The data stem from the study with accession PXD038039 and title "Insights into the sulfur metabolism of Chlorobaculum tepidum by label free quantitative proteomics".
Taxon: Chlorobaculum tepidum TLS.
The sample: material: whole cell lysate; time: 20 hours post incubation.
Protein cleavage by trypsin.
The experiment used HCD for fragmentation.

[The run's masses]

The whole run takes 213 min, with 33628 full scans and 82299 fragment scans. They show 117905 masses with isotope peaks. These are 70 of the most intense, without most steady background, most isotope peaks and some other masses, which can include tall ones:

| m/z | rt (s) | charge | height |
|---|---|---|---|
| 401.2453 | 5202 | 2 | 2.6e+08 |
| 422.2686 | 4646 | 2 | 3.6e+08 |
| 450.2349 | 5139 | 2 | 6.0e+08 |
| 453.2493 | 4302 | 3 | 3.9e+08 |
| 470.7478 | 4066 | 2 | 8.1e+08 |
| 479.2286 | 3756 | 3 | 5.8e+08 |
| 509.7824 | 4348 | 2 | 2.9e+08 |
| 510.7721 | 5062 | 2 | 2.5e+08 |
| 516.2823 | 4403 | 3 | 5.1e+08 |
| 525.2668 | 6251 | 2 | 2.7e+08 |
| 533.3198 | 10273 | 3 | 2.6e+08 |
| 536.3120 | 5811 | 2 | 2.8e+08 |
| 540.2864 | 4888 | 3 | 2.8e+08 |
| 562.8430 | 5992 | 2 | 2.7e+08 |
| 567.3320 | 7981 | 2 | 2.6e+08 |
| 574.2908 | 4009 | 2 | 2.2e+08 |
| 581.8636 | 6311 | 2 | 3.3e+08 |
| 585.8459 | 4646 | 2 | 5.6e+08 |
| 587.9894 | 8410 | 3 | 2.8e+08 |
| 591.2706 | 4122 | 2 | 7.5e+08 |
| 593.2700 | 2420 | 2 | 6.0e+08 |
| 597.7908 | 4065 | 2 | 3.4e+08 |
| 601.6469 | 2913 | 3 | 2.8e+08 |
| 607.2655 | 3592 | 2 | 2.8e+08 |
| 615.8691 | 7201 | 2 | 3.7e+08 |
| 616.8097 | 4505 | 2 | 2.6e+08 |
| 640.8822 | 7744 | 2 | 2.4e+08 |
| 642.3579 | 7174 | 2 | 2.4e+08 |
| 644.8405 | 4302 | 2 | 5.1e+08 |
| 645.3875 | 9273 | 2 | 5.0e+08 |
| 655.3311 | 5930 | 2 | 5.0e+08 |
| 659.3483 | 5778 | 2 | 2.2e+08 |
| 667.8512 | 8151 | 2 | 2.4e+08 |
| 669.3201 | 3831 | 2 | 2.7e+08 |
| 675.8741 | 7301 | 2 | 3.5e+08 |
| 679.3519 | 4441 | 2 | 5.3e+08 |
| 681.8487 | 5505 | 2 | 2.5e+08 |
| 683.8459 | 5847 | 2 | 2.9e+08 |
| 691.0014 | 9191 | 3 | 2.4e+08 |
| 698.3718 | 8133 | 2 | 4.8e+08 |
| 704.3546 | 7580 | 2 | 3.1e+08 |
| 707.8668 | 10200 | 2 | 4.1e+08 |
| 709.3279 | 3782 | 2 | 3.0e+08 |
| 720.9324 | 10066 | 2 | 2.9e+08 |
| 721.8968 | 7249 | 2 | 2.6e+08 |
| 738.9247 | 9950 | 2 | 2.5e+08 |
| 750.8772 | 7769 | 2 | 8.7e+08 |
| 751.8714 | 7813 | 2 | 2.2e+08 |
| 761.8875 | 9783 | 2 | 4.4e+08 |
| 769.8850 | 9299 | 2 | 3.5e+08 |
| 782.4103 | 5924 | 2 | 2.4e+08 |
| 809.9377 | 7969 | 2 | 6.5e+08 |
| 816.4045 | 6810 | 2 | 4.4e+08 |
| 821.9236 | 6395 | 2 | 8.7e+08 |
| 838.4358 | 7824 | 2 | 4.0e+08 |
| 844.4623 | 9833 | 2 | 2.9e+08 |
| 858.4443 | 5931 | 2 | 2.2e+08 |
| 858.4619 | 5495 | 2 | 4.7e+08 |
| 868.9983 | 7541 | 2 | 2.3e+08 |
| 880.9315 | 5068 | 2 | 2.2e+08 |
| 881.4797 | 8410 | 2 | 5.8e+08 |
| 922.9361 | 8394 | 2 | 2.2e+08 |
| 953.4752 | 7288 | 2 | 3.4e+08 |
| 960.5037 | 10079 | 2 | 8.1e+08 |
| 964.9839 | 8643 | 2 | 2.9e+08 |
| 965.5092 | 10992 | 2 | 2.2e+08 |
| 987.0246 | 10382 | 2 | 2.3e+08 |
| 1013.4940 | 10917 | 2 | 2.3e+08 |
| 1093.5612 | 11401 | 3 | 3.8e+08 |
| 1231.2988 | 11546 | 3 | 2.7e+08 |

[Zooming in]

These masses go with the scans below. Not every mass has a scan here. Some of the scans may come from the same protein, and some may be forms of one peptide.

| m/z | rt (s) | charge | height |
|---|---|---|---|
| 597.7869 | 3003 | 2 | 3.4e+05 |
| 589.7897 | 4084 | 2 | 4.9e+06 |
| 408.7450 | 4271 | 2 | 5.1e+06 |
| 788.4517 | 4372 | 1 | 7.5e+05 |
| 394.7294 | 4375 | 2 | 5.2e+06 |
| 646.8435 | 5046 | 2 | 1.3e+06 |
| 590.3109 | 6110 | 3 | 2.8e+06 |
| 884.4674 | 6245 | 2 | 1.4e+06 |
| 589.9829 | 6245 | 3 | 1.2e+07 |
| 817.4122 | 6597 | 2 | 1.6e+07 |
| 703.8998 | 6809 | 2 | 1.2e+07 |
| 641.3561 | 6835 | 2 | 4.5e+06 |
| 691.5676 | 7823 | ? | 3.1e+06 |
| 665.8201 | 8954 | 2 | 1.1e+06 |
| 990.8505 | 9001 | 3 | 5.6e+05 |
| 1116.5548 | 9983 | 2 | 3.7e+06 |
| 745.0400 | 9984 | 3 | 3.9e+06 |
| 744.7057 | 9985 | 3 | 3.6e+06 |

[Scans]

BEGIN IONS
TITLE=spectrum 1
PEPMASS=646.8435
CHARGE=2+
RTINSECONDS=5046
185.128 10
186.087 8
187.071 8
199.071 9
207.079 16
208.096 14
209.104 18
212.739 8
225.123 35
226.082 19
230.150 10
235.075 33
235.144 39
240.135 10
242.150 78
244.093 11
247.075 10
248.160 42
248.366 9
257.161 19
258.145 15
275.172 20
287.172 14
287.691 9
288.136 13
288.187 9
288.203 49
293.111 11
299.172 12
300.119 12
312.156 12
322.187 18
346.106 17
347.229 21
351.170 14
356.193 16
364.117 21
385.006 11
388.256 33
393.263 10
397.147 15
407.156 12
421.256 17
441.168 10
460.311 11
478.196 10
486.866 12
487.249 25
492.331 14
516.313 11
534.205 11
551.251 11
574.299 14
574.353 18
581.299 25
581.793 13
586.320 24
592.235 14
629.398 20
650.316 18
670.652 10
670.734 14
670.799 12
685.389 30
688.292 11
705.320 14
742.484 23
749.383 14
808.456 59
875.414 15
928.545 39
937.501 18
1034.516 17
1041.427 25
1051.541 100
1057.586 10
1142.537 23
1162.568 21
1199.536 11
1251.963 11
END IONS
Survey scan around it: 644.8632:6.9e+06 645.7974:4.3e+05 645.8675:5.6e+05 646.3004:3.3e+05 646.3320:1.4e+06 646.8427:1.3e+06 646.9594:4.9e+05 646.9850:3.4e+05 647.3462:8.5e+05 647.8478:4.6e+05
Sequences that fit:
1. LQNEYANLVTK 0.99
Assignments: [(225.123, "b2-17"), (230.150, "y2-18"), (242.150, "b2"), (248.160, "y2"), (299.172, "internal ANL"), (347.229, "y3"), (356.193, "b3"), (407.156, "internal NEY"), (460.311, "y4"), (478.196, "internal NEYA"), (574.353, "y5"), (581.299, "y10-18^2"), (581.793, "y10-17^2"), (808.456, "y7"), (937.501, "y8"), (1034.516, "y9-17"), (1051.541, "y9"), (1162.568, "y10-17")]

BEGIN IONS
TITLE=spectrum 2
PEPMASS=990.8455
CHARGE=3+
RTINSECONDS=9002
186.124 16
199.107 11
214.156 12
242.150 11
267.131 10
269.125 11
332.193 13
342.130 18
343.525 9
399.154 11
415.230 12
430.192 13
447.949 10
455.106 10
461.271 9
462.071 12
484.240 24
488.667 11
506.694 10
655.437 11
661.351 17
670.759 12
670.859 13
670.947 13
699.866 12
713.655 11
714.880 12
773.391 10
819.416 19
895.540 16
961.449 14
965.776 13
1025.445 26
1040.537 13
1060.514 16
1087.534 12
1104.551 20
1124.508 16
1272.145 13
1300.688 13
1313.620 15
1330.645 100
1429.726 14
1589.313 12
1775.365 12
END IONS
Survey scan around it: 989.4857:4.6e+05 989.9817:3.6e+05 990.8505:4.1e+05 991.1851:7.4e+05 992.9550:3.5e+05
Sequences that fit:
1. AGTGKPVKEGDFIQLVPEDGLSALTDNAK 0.90
Assignments: [(186.124, "internal GK"), (214.156, "internal IQ-28"), (242.150, "internal IQ"), (269.125, "b4-18"), (332.193, "y3"), (342.130, "internal PED"), (399.154, "internal PEDG"), (415.230, "b5"), (430.192, "y4-17"), (661.351, "y6"), (714.880, "b14^2"), (819.416, "y8"), (1040.537, "b11"), (1087.534, "y11-17"), (1104.551, "y11"), (1300.688, "b13"), (1313.620, "y13-17"), (1330.645, "y13"), (1429.726, "y14")]

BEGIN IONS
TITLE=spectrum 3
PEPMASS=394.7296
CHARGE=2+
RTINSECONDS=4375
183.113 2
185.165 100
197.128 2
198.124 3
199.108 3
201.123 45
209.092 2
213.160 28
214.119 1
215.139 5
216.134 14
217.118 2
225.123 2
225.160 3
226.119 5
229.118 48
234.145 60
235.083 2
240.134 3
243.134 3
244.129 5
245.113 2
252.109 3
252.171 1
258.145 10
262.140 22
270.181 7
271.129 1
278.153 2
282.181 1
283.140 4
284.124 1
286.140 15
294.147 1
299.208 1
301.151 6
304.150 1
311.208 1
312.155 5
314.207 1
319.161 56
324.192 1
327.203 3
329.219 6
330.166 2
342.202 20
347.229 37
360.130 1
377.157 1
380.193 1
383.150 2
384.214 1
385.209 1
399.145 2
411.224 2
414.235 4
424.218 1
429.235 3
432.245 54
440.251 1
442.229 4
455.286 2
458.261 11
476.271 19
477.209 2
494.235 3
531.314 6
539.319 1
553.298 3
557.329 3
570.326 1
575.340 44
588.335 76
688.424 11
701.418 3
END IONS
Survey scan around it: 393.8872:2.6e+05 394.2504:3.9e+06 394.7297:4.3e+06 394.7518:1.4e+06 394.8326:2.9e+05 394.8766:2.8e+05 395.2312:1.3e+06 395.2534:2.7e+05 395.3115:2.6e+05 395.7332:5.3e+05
Sequences that fit:
1. SLGVLGDK 0.99
Assignments: [(183.113, "b2-18"), (201.123, "b2"), (240.134, "b3-18"), (244.129, "y2-18"), (245.113, "y2-17"), (258.145, "b3"), (262.140, "y2"), (270.181, "internal LGV"), (286.140, "internal LGD"), (301.151, "y3-18"), (319.161, "y3"), (327.203, "internal GVLG"), (385.209, "internal VLGD"), (414.235, "y4-18"), (432.245, "y4"), (531.314, "y5"), (570.326, "y6-18"), (588.335, "y6"), (701.418, "y7")]
Probably mixed in: VIVELSK, charge 2, m/z 394.25; its peaks: b2 213.160, y2 234.145, y3 347.229, y4 476.271, y5 575.340, y6 688.424

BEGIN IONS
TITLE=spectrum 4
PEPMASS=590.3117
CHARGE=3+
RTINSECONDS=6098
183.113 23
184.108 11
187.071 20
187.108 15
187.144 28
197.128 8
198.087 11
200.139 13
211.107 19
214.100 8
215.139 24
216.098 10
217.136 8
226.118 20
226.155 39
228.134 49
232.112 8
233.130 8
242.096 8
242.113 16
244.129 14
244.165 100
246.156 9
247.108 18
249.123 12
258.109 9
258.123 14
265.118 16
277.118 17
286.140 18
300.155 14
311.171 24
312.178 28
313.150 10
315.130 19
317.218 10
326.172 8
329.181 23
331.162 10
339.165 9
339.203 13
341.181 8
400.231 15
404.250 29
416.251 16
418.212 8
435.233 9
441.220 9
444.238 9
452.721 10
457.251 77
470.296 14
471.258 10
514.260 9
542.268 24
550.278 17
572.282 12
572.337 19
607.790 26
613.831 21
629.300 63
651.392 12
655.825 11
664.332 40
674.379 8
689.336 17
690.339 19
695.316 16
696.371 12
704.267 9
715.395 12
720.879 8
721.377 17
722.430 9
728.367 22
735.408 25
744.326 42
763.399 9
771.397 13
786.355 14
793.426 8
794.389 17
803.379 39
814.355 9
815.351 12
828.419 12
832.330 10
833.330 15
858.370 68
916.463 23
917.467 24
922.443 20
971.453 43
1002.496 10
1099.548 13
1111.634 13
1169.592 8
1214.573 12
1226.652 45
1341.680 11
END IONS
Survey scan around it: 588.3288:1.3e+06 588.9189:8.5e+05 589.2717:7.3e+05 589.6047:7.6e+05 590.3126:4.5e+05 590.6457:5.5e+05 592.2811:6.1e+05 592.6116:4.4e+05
Sequences that fit:
1. LNTLLDKLNN[+0.9840]GDGPAGR 0.99
Assignments: [(200.139, "a2"), (211.107, "b2-17"), (226.118, "internal GPA"), (228.134, "b2"), (311.171, "b3-18"), (329.181, "b3"), (400.231, "y4"), (457.251, "y5"), (470.296, "internal LLDK"), (471.258, "internal DKLN"), (550.278, "y11^2"), (572.282, "y6"), (607.790, "y12^2"), (629.300, "y7"), (655.825, "y13-17^2"), (664.332, "y13^2"), (720.879, "y14^2"), (744.326, "y8"), (771.397, "y15^2"), (828.419, "y16^2"), (858.370, "y9"), (971.453, "y10"), (1099.548, "y11"), (1214.573, "y12")]

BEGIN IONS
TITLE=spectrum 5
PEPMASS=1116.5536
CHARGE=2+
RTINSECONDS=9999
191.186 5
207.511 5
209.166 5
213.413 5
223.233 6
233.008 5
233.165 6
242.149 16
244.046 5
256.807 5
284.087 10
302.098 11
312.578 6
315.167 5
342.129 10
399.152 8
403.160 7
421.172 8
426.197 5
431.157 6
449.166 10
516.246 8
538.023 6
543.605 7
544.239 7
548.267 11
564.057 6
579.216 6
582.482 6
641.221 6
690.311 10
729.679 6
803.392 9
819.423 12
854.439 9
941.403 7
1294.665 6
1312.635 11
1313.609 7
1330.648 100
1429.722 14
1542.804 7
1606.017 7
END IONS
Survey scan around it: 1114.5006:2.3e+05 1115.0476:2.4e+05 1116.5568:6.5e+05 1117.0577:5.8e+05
Against scan 2, the neutral mass is about 738.42 Da lighter. The peaks in common include that scan's y8, y13 and y14.
Sequences that fit:
1. EGDFIQLVPEDGLSALTDNAK 0.90
Assignments: [(242.149, "internal IQ"), (284.087, "b3-18"), (302.098, "b3"), (315.167, "y3-17"), (342.129, "internal PED"), (399.152, "internal PEDG"), (421.172, "a4"), (431.157, "b4-18"), (449.166, "b4"), (544.239, "b5-18"), (548.267, "y5"), (690.311, "b6"), (803.392, "b7"), (819.423, "y8"), (1312.635, "y13-18"), (1330.648, "y13"), (1429.722, "y14"), (1542.804, "y15")]

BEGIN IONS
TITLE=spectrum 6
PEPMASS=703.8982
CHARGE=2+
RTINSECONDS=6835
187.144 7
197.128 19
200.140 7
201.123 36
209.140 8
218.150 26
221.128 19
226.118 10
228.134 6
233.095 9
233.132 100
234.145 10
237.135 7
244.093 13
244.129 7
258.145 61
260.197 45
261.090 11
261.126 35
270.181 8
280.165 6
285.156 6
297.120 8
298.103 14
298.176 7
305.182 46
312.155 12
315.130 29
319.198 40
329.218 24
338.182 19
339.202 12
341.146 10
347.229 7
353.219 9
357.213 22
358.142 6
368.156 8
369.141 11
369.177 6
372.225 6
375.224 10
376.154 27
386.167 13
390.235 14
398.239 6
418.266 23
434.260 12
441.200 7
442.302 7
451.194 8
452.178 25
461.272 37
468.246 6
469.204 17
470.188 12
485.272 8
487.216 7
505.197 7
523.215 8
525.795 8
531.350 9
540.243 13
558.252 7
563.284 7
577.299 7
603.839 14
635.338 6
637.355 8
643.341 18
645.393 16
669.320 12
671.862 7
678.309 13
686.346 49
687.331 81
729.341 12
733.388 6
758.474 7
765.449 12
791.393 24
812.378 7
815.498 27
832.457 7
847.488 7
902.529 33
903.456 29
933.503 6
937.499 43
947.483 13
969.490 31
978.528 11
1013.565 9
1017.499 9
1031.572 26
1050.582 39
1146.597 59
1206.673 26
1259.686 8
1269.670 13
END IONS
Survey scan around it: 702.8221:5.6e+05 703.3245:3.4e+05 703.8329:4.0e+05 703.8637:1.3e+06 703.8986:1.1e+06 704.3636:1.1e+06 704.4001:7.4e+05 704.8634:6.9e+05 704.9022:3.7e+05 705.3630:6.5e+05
Relative to scan 3, this peptide measures about 618.34 Da heavier. Recurring here: scan 3's b2 and b3. Shifted by that mass: that scan's y3 to 937.499 (y8 here), y4 to 1050.582 (y9 here), y6 to 1206.673 (y11 here).
Sequences that fit:
1. SLGVLGDKYVDIK 0.99
Assignments: [(201.123, "b2"), (258.145, "b3"), (260.197, "y2"), (329.218, "a4"), (339.202, "b4-18"), (357.213, "b4"), (375.224, "y3"), (525.795, "y9^2"), (603.839, "y11^2"), (637.355, "y5"), (765.449, "y6"), (933.503, "b9"), (937.499, "y8"), (1050.582, "y9"), (1206.673, "y11")]
Probably mixed in: M[+15.9949]LDESGLNLISAK, charge 2, m/z 703.86; its peaks: y2 218.150, b2 261.126, y3 305.182, b3 376.154, y4 418.266, b4 505.197, y5 531.350, y6 645.393, y7 758.474, y8 815.498, y9 902.529, y10 1031.572, y11 1146.597, y12 1259.686

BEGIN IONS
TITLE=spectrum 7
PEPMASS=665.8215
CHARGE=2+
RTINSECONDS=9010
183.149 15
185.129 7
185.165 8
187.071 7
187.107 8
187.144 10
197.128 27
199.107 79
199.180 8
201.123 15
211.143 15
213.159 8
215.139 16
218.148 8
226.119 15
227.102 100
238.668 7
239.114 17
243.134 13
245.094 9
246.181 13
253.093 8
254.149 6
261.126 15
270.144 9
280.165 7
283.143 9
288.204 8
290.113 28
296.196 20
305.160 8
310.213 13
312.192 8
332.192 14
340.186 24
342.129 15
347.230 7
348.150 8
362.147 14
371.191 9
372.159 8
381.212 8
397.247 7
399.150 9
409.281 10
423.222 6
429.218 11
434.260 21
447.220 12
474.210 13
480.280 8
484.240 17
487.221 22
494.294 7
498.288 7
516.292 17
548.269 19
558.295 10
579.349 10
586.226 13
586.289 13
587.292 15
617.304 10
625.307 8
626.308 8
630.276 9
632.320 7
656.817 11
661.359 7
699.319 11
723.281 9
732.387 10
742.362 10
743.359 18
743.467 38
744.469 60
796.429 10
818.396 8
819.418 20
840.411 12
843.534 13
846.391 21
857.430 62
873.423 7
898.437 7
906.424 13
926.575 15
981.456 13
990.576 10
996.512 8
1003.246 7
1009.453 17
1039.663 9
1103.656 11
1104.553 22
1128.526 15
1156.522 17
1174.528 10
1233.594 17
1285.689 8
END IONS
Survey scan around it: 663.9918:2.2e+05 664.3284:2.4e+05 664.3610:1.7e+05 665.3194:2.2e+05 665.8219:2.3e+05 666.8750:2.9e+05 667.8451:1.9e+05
Relative to scan 2, the neutral mass is about 1639.89 Da lighter. The peaks in common include scan 2's y3, y8 and y11.
Sequences that fit:
1. PEDGLSALTDNAK 0.90
Assignments: [(199.107, "a2"), (201.123, "y2-17"), (218.148, "y2"), (227.102, "b2"), (332.192, "y3"), (342.129, "b3"), (399.150, "b4"), (447.220, "y4"), (548.269, "y5"), (617.304, "y12^2"), (656.817, "precursor-18^2"), (732.387, "y7"), (819.418, "y8"), (981.456, "b10-18"), (1104.553, "y11"), (1233.594, "y12")]

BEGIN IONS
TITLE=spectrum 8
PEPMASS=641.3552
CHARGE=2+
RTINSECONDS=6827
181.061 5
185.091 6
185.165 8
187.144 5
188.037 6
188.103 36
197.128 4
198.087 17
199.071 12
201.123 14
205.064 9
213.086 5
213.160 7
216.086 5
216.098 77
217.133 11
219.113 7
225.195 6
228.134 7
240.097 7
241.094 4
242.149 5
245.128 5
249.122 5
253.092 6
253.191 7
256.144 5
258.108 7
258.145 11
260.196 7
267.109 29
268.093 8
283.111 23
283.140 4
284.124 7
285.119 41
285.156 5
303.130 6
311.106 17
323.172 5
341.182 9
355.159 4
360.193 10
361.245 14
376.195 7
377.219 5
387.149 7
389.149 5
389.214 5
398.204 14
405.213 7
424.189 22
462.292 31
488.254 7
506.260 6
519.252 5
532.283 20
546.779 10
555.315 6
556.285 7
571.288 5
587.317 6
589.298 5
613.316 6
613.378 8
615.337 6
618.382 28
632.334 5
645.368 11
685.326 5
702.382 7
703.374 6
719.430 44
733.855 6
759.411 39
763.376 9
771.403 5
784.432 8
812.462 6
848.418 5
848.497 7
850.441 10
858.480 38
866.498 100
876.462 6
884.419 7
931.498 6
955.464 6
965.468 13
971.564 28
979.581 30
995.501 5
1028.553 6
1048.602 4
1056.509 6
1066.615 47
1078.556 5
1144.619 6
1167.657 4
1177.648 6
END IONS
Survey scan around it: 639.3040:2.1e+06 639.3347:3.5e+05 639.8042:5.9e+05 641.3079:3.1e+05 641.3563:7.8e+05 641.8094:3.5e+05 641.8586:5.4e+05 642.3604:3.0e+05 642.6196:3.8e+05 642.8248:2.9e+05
Sequences that fit:
1. NTSIFTGVTTIK 0.99
Assignments: [(188.103, "a2"), (198.087, "b2-18"), (199.071, "b2-17"), (201.123, "internal SI"), (216.098, "b2"), (249.122, "internal FT"), (258.145, "internal TGV"), (260.196, "y2"), (285.119, "b3-18"), (303.130, "b3"), (361.245, "y3"), (398.204, "b4-18"), (405.213, "internal FTGV"), (462.292, "y4"), (618.382, "y6"), (719.430, "y7"), (866.498, "y8"), (979.581, "y9"), (1048.602, "y10-18"), (1066.615, "y10"), (1167.657, "y11")]

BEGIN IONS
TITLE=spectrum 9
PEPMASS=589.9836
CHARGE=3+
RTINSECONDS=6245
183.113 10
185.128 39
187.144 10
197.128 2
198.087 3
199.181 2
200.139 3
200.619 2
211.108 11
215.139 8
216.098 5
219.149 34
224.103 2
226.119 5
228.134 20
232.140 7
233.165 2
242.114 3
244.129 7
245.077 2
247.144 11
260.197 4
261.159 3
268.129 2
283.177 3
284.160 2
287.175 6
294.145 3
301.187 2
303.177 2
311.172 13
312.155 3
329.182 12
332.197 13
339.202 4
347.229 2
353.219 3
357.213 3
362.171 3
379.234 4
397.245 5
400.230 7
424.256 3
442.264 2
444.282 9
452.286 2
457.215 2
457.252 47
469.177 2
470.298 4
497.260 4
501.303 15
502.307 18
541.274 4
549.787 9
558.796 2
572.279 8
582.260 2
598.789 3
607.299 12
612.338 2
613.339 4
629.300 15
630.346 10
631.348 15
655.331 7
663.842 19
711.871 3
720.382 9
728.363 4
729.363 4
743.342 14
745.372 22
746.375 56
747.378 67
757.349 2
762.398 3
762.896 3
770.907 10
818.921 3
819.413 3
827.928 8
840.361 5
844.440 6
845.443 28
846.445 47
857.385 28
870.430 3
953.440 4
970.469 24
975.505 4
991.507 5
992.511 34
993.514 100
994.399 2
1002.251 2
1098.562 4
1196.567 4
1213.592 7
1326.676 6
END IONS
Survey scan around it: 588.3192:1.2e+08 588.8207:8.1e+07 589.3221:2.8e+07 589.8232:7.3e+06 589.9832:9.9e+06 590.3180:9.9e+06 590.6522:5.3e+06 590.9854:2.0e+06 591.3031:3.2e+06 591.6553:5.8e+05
Compared with scan 4, the neutral mass is about 0.98 Da lighter. Shared peaks include that scan's b2, b3, y4, y5, y6 and y7. Shifted by that mass, divided by the ion's charge: that scan's y8 to 743.342, y9 to 857.385, y10 to 970.469, y11 to 1098.562, y11^2 to 549.787.
Sequences that fit:
1. LNTLLDKLNNGDGPAGR 0.99
Assignments: [(200.139, "a2"), (200.619, "y4^2"), (211.108, "b2-17"), (226.119, "internal GPA"), (228.134, "b2"), (232.140, "y2"), (301.187, "a3"), (303.177, "y3"), (311.172, "b3-18"), (312.155, "b3-17"), (329.182, "b3"), (357.213, "internal LDK"), (400.230, "y4"), (424.256, "b4-18"), (442.264, "b4"), (457.252, "y5"), (470.298, "internal LLDK"), (541.274, "y11-17^2"), (549.787, "y11^2"), (572.279, "y6"), (598.789, "y12-17^2"), (607.299, "y12^2"), (629.300, "y7"), (655.331, "y13-17^2"), (663.842, "y13^2"), (711.871, "y14-17^2"), (720.382, "y14^2"), (743.342, "y8"), (762.398, "y15-17^2"), (762.896, "y15-17^2 iso1"), (770.907, "y15^2"), (818.921, "y16-18^2"), (819.413, "y16-17^2"), (827.928, "y16^2"), (840.361, "y9-17"), (857.385, "y9"), (953.440, "y10-17"), (970.469, "y10"), (1098.562, "y11"), (1196.567, "y12-17"), (1213.592, "y12"), (1326.676, "y13")]

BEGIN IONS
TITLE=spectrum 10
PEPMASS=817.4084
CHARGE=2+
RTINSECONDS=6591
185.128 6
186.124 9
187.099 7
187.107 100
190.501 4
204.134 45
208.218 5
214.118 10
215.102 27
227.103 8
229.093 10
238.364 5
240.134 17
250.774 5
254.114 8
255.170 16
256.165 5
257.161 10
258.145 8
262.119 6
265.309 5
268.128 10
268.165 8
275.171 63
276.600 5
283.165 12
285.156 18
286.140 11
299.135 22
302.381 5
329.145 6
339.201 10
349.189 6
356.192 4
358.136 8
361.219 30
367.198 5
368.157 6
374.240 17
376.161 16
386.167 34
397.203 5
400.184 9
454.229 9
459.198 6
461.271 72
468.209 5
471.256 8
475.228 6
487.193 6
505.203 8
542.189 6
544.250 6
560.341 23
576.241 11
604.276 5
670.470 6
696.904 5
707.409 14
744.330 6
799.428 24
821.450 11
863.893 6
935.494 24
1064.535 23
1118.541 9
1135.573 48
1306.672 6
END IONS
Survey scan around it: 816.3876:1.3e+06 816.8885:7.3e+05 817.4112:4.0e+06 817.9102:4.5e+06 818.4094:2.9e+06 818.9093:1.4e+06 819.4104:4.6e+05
Sequences that fit:
1. DVNGLAENNFVSVAGK 0.90
Assignments: [(185.128, "internal LA"), (186.124, "y2-18"), (187.107, "a2"), (204.134, "y2"), (214.118, "internal VN"), (215.102, "b2"), (229.093, "internal NN"), (257.161, "y3-18"), (258.145, "y3-17"), (262.119, "internal NF"), (275.171, "y3"), (285.156, "internal NGL"), (329.145, "b3"), (356.192, "internal NGLA"), (358.136, "internal ENN"), (368.157, "b4-18"), (374.240, "y4"), (376.161, "internal NNF"), (386.167, "b4"), (461.271, "y5"), (475.228, "internal NNFV"), (505.203, "internal ENNF"), (560.341, "y6"), (707.409, "y7"), (821.450, "y8"), (935.494, "y9"), (1064.535, "y10"), (1118.541, "y11-17"), (1135.573, "y11")]

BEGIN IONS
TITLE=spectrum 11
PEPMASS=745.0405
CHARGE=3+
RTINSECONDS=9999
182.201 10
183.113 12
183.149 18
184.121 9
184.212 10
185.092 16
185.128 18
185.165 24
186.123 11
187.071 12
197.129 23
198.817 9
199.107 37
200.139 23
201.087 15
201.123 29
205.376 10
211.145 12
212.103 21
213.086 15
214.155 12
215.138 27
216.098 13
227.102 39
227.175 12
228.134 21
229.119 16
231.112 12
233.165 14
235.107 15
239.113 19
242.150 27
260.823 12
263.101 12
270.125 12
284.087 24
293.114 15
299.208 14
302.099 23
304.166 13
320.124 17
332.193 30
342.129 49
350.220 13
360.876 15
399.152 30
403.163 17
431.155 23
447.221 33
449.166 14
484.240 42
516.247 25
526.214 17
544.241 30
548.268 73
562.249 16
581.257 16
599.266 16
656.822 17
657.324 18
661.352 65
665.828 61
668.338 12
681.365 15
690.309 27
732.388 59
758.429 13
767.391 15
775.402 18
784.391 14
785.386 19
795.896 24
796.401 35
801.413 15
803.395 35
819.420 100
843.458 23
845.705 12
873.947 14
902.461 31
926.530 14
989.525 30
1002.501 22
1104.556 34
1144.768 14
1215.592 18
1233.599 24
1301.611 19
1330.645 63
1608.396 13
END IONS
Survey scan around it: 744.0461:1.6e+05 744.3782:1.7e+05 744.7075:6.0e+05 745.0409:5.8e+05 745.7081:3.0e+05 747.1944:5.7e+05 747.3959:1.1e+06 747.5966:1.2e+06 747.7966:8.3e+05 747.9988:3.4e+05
Sequences that fit:
1. EGDFIQLVPEDGLSALTDNAK isolated at M+1 0.99
Assignments: [(185.128, "internal AL"), (187.071, "b2"), (197.129, "internal VP"), (199.107, "internal PE-28"), (200.139, "y2-18"), (201.123, "y2-17"), (214.155, "internal IQ-28"), (215.138, "internal LT"), (227.102, "internal PE"), (235.107, "internal DF-28"), (242.150, "internal IQ"), (263.101, "internal DF"), (284.087, "b3-18"), (302.099, "b3"), (320.124, "internal GDF"), (332.193, "y3"), (342.129, "internal PED"), (399.152, "internal PEDG"), (431.155, "b4-18"), (447.221, "y4"), (449.166, "b4"), (544.241, "b5-18"), (548.268, "y5"), (562.249, "b5"), (599.266, "internal PEDGLS"), (656.822, "y13-18^2"), (657.324, "y13-18^2 iso1"), (661.352, "y6"), (665.828, "y13^2"), (690.309, "b6"), (732.388, "y7"), (775.402, "a7"), (785.386, "b7-18"), (801.413, "y8-18"), (803.395, "b7"), (819.420, "y8"), (902.461, "b8"), (989.525, "y10"), (1104.556, "y11"), (1215.592, "y12-18"), (1233.599, "y12"), (1330.645, "y13")]

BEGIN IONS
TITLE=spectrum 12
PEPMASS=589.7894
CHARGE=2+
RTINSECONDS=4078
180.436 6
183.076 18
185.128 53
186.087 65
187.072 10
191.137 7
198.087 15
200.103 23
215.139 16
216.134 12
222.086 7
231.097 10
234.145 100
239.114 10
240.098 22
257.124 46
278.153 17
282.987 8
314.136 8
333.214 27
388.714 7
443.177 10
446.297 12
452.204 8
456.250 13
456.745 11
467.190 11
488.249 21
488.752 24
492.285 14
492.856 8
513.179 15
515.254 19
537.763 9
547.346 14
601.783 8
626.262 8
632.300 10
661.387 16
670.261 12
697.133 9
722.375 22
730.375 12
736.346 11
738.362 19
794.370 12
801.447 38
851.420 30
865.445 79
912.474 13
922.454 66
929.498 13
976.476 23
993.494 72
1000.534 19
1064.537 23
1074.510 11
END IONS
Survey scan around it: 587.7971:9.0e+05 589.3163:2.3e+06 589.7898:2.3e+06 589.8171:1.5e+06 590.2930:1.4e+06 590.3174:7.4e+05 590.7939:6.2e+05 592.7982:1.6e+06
Sequences that fit:
1. NAAAETETLMK 0.99
Assignments: [(186.087, "b2"), (239.114, "b3-18"), (240.098, "b3-17"), (257.124, "b3"), (278.153, "y2"), (488.249, "y9-18^2"), (488.752, "y9-18^2 iso1"), (492.285, "y4"), (670.261, "b7-17"), (722.375, "y6"), (851.420, "y7"), (922.454, "y8"), (993.494, "y9"), (1064.537, "y10")]
Probably mixed in: IAQGM[+15.9949]NTLVSK, charge 2, m/z 589.32; its peaks: b2 185.128, y2 234.145, y3 333.214, y4 446.297, y5 547.346, y6 661.387, y8 865.445

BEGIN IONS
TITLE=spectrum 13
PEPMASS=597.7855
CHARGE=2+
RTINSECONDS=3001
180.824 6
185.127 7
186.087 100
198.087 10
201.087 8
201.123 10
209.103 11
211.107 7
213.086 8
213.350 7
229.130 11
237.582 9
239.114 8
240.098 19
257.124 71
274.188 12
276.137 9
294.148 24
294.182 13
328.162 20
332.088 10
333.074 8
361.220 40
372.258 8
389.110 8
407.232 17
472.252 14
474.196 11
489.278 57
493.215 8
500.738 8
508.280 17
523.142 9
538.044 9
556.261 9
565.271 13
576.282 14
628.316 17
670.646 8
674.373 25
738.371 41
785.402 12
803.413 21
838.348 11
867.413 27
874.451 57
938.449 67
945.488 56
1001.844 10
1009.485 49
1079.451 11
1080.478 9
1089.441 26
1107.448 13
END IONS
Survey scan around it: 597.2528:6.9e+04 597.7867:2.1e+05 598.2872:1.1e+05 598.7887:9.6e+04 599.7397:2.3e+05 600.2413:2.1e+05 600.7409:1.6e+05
Relative to scan 12, this peptide measures about 15.99 Da heavier. Recurring here: scan 12's b2 and b3. Moved by the same mass: scan 12's y2 to 294.148, y4 to 508.280, y6 to 738.371, y7 to 867.413, y8 to 938.449.
Sequences that fit:
1. NAAAETETLM[+15.9949]K 0.99
Assignments: [(186.087, "b2"), (201.087, "internal AE"), (229.130, "a3"), (239.114, "b3-18"), (240.098, "b3-17"), (257.124, "b3"), (276.137, "y2-18"), (294.148, "y2"), (328.162, "b4"), (407.232, "y3"), (508.280, "y4"), (674.373, "y6-64"), (738.371, "y6"), (803.413, "y7-64"), (867.413, "y7"), (874.451, "y8-64"), (938.449, "y8"), (945.488, "y9-64"), (1009.485, "y9")]

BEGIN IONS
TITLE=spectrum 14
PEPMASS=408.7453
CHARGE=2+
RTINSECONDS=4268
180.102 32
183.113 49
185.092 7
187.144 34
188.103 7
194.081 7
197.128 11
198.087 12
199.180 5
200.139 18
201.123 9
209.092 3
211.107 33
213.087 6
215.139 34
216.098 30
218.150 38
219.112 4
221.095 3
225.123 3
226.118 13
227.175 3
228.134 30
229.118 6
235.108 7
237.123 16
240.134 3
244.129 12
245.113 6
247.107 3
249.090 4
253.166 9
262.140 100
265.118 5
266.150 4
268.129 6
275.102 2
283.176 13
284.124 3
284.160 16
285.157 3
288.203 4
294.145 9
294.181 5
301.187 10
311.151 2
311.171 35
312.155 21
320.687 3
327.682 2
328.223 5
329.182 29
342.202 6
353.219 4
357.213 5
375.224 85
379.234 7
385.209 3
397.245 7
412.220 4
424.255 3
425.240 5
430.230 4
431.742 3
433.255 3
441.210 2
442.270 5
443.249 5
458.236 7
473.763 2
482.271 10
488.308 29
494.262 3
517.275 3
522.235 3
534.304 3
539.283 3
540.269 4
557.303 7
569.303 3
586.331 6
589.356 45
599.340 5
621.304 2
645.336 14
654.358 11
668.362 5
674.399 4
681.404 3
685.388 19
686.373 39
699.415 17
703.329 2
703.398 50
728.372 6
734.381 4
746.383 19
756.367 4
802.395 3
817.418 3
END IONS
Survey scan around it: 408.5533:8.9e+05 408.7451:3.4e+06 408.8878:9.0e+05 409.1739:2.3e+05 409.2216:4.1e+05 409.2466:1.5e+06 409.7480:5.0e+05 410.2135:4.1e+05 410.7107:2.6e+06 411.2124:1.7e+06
Relative to scan 9, the neutral mass is about 951.45 Da lighter. Recurring here: scan 9's b2, b3 and b4. Moved by the same mass: scan 9's y12 to 262.140 (y2 here), y13 to 375.224 (y3 here).
Sequences that fit:
1. LNTLLDK 0.99
Assignments: [(187.144, "internal TL-28"), (188.103, "internal NT-28"), (197.128, "internal TL-18"), (198.087, "internal NT-18"), (199.180, "internal LL-28"), (200.139, "a2"), (201.123, "internal LD-28"), (211.107, "b2-17"), (215.139, "internal TL"), (216.098, "internal NT"), (227.175, "internal LL"), (228.134, "b2"), (229.118, "internal LD"), (244.129, "y2-18"), (245.113, "y2-17"), (262.140, "y2"), (301.187, "a3"), (311.171, "b3-18"), (312.155, "b3-17"), (328.223, "internal TLL"), (329.182, "b3"), (342.202, "internal LLD"), (357.213, "y3-18"), (375.224, "y3"), (424.255, "b4-18"), (425.240, "b4-17"), (442.270, "b4"), (443.249, "internal TLLD"), (488.308, "y4"), (589.356, "y5"), (685.388, "y6-18"), (686.373, "y6-17"), (703.398, "y6")]

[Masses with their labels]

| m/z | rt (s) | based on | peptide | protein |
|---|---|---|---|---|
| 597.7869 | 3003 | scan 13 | NAAAETETLM[+15.9949]K | vpsC |
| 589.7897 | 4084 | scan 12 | NAAAETETLMK | vpsC |
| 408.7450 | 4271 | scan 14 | LNTLLDK | vpsC |
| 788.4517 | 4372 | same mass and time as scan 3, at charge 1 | SLGVLGDK | vpsC |
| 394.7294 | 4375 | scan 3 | SLGVLGDK | vpsC |
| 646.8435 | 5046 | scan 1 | LQNEYANLVTK | vpsC |
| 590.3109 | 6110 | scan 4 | LNTLLDKLNN[+0.9840]GDGPAGR | vpsC |
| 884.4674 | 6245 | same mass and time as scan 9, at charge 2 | LNTLLDKLNNGDGPAGR | vpsC |
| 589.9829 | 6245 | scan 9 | LNTLLDKLNNGDGPAGR | vpsC |
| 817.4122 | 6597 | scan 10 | DVNGLAENNFVSVAGK | vpsC |
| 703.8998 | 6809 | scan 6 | SLGVLGDKYVDIK | vpsC |
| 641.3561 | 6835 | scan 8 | NTSIFTGVTTIK | vpsC |
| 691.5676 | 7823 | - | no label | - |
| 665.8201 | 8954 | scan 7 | PEDGLSALTDNAK | vpsC |
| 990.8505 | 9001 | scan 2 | AGTGKPVKEGDFIQLVPEDGLSALTDNAK | vpsC |
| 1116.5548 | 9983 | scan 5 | EGDFIQLVPEDGLSALTDNAK | vpsC |
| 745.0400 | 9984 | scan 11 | EGDFIQLVPEDGLSALTDNAK isolated at M+1 | vpsC |
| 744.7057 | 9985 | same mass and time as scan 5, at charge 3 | EGDFIQLVPEDGLSALTDNAK | vpsC |

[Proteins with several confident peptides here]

- Scans 1, 2, 3, 4, 5, 6, 7, 8, 9, 10, 11, 12, 13 and 14: 11 peptides of VpsC protein (vpsC, Q8KFK1). These scans cover residues 35-46, 51-66, 91-101, 109-150, 156-172 and 233-243 of its 292 residues.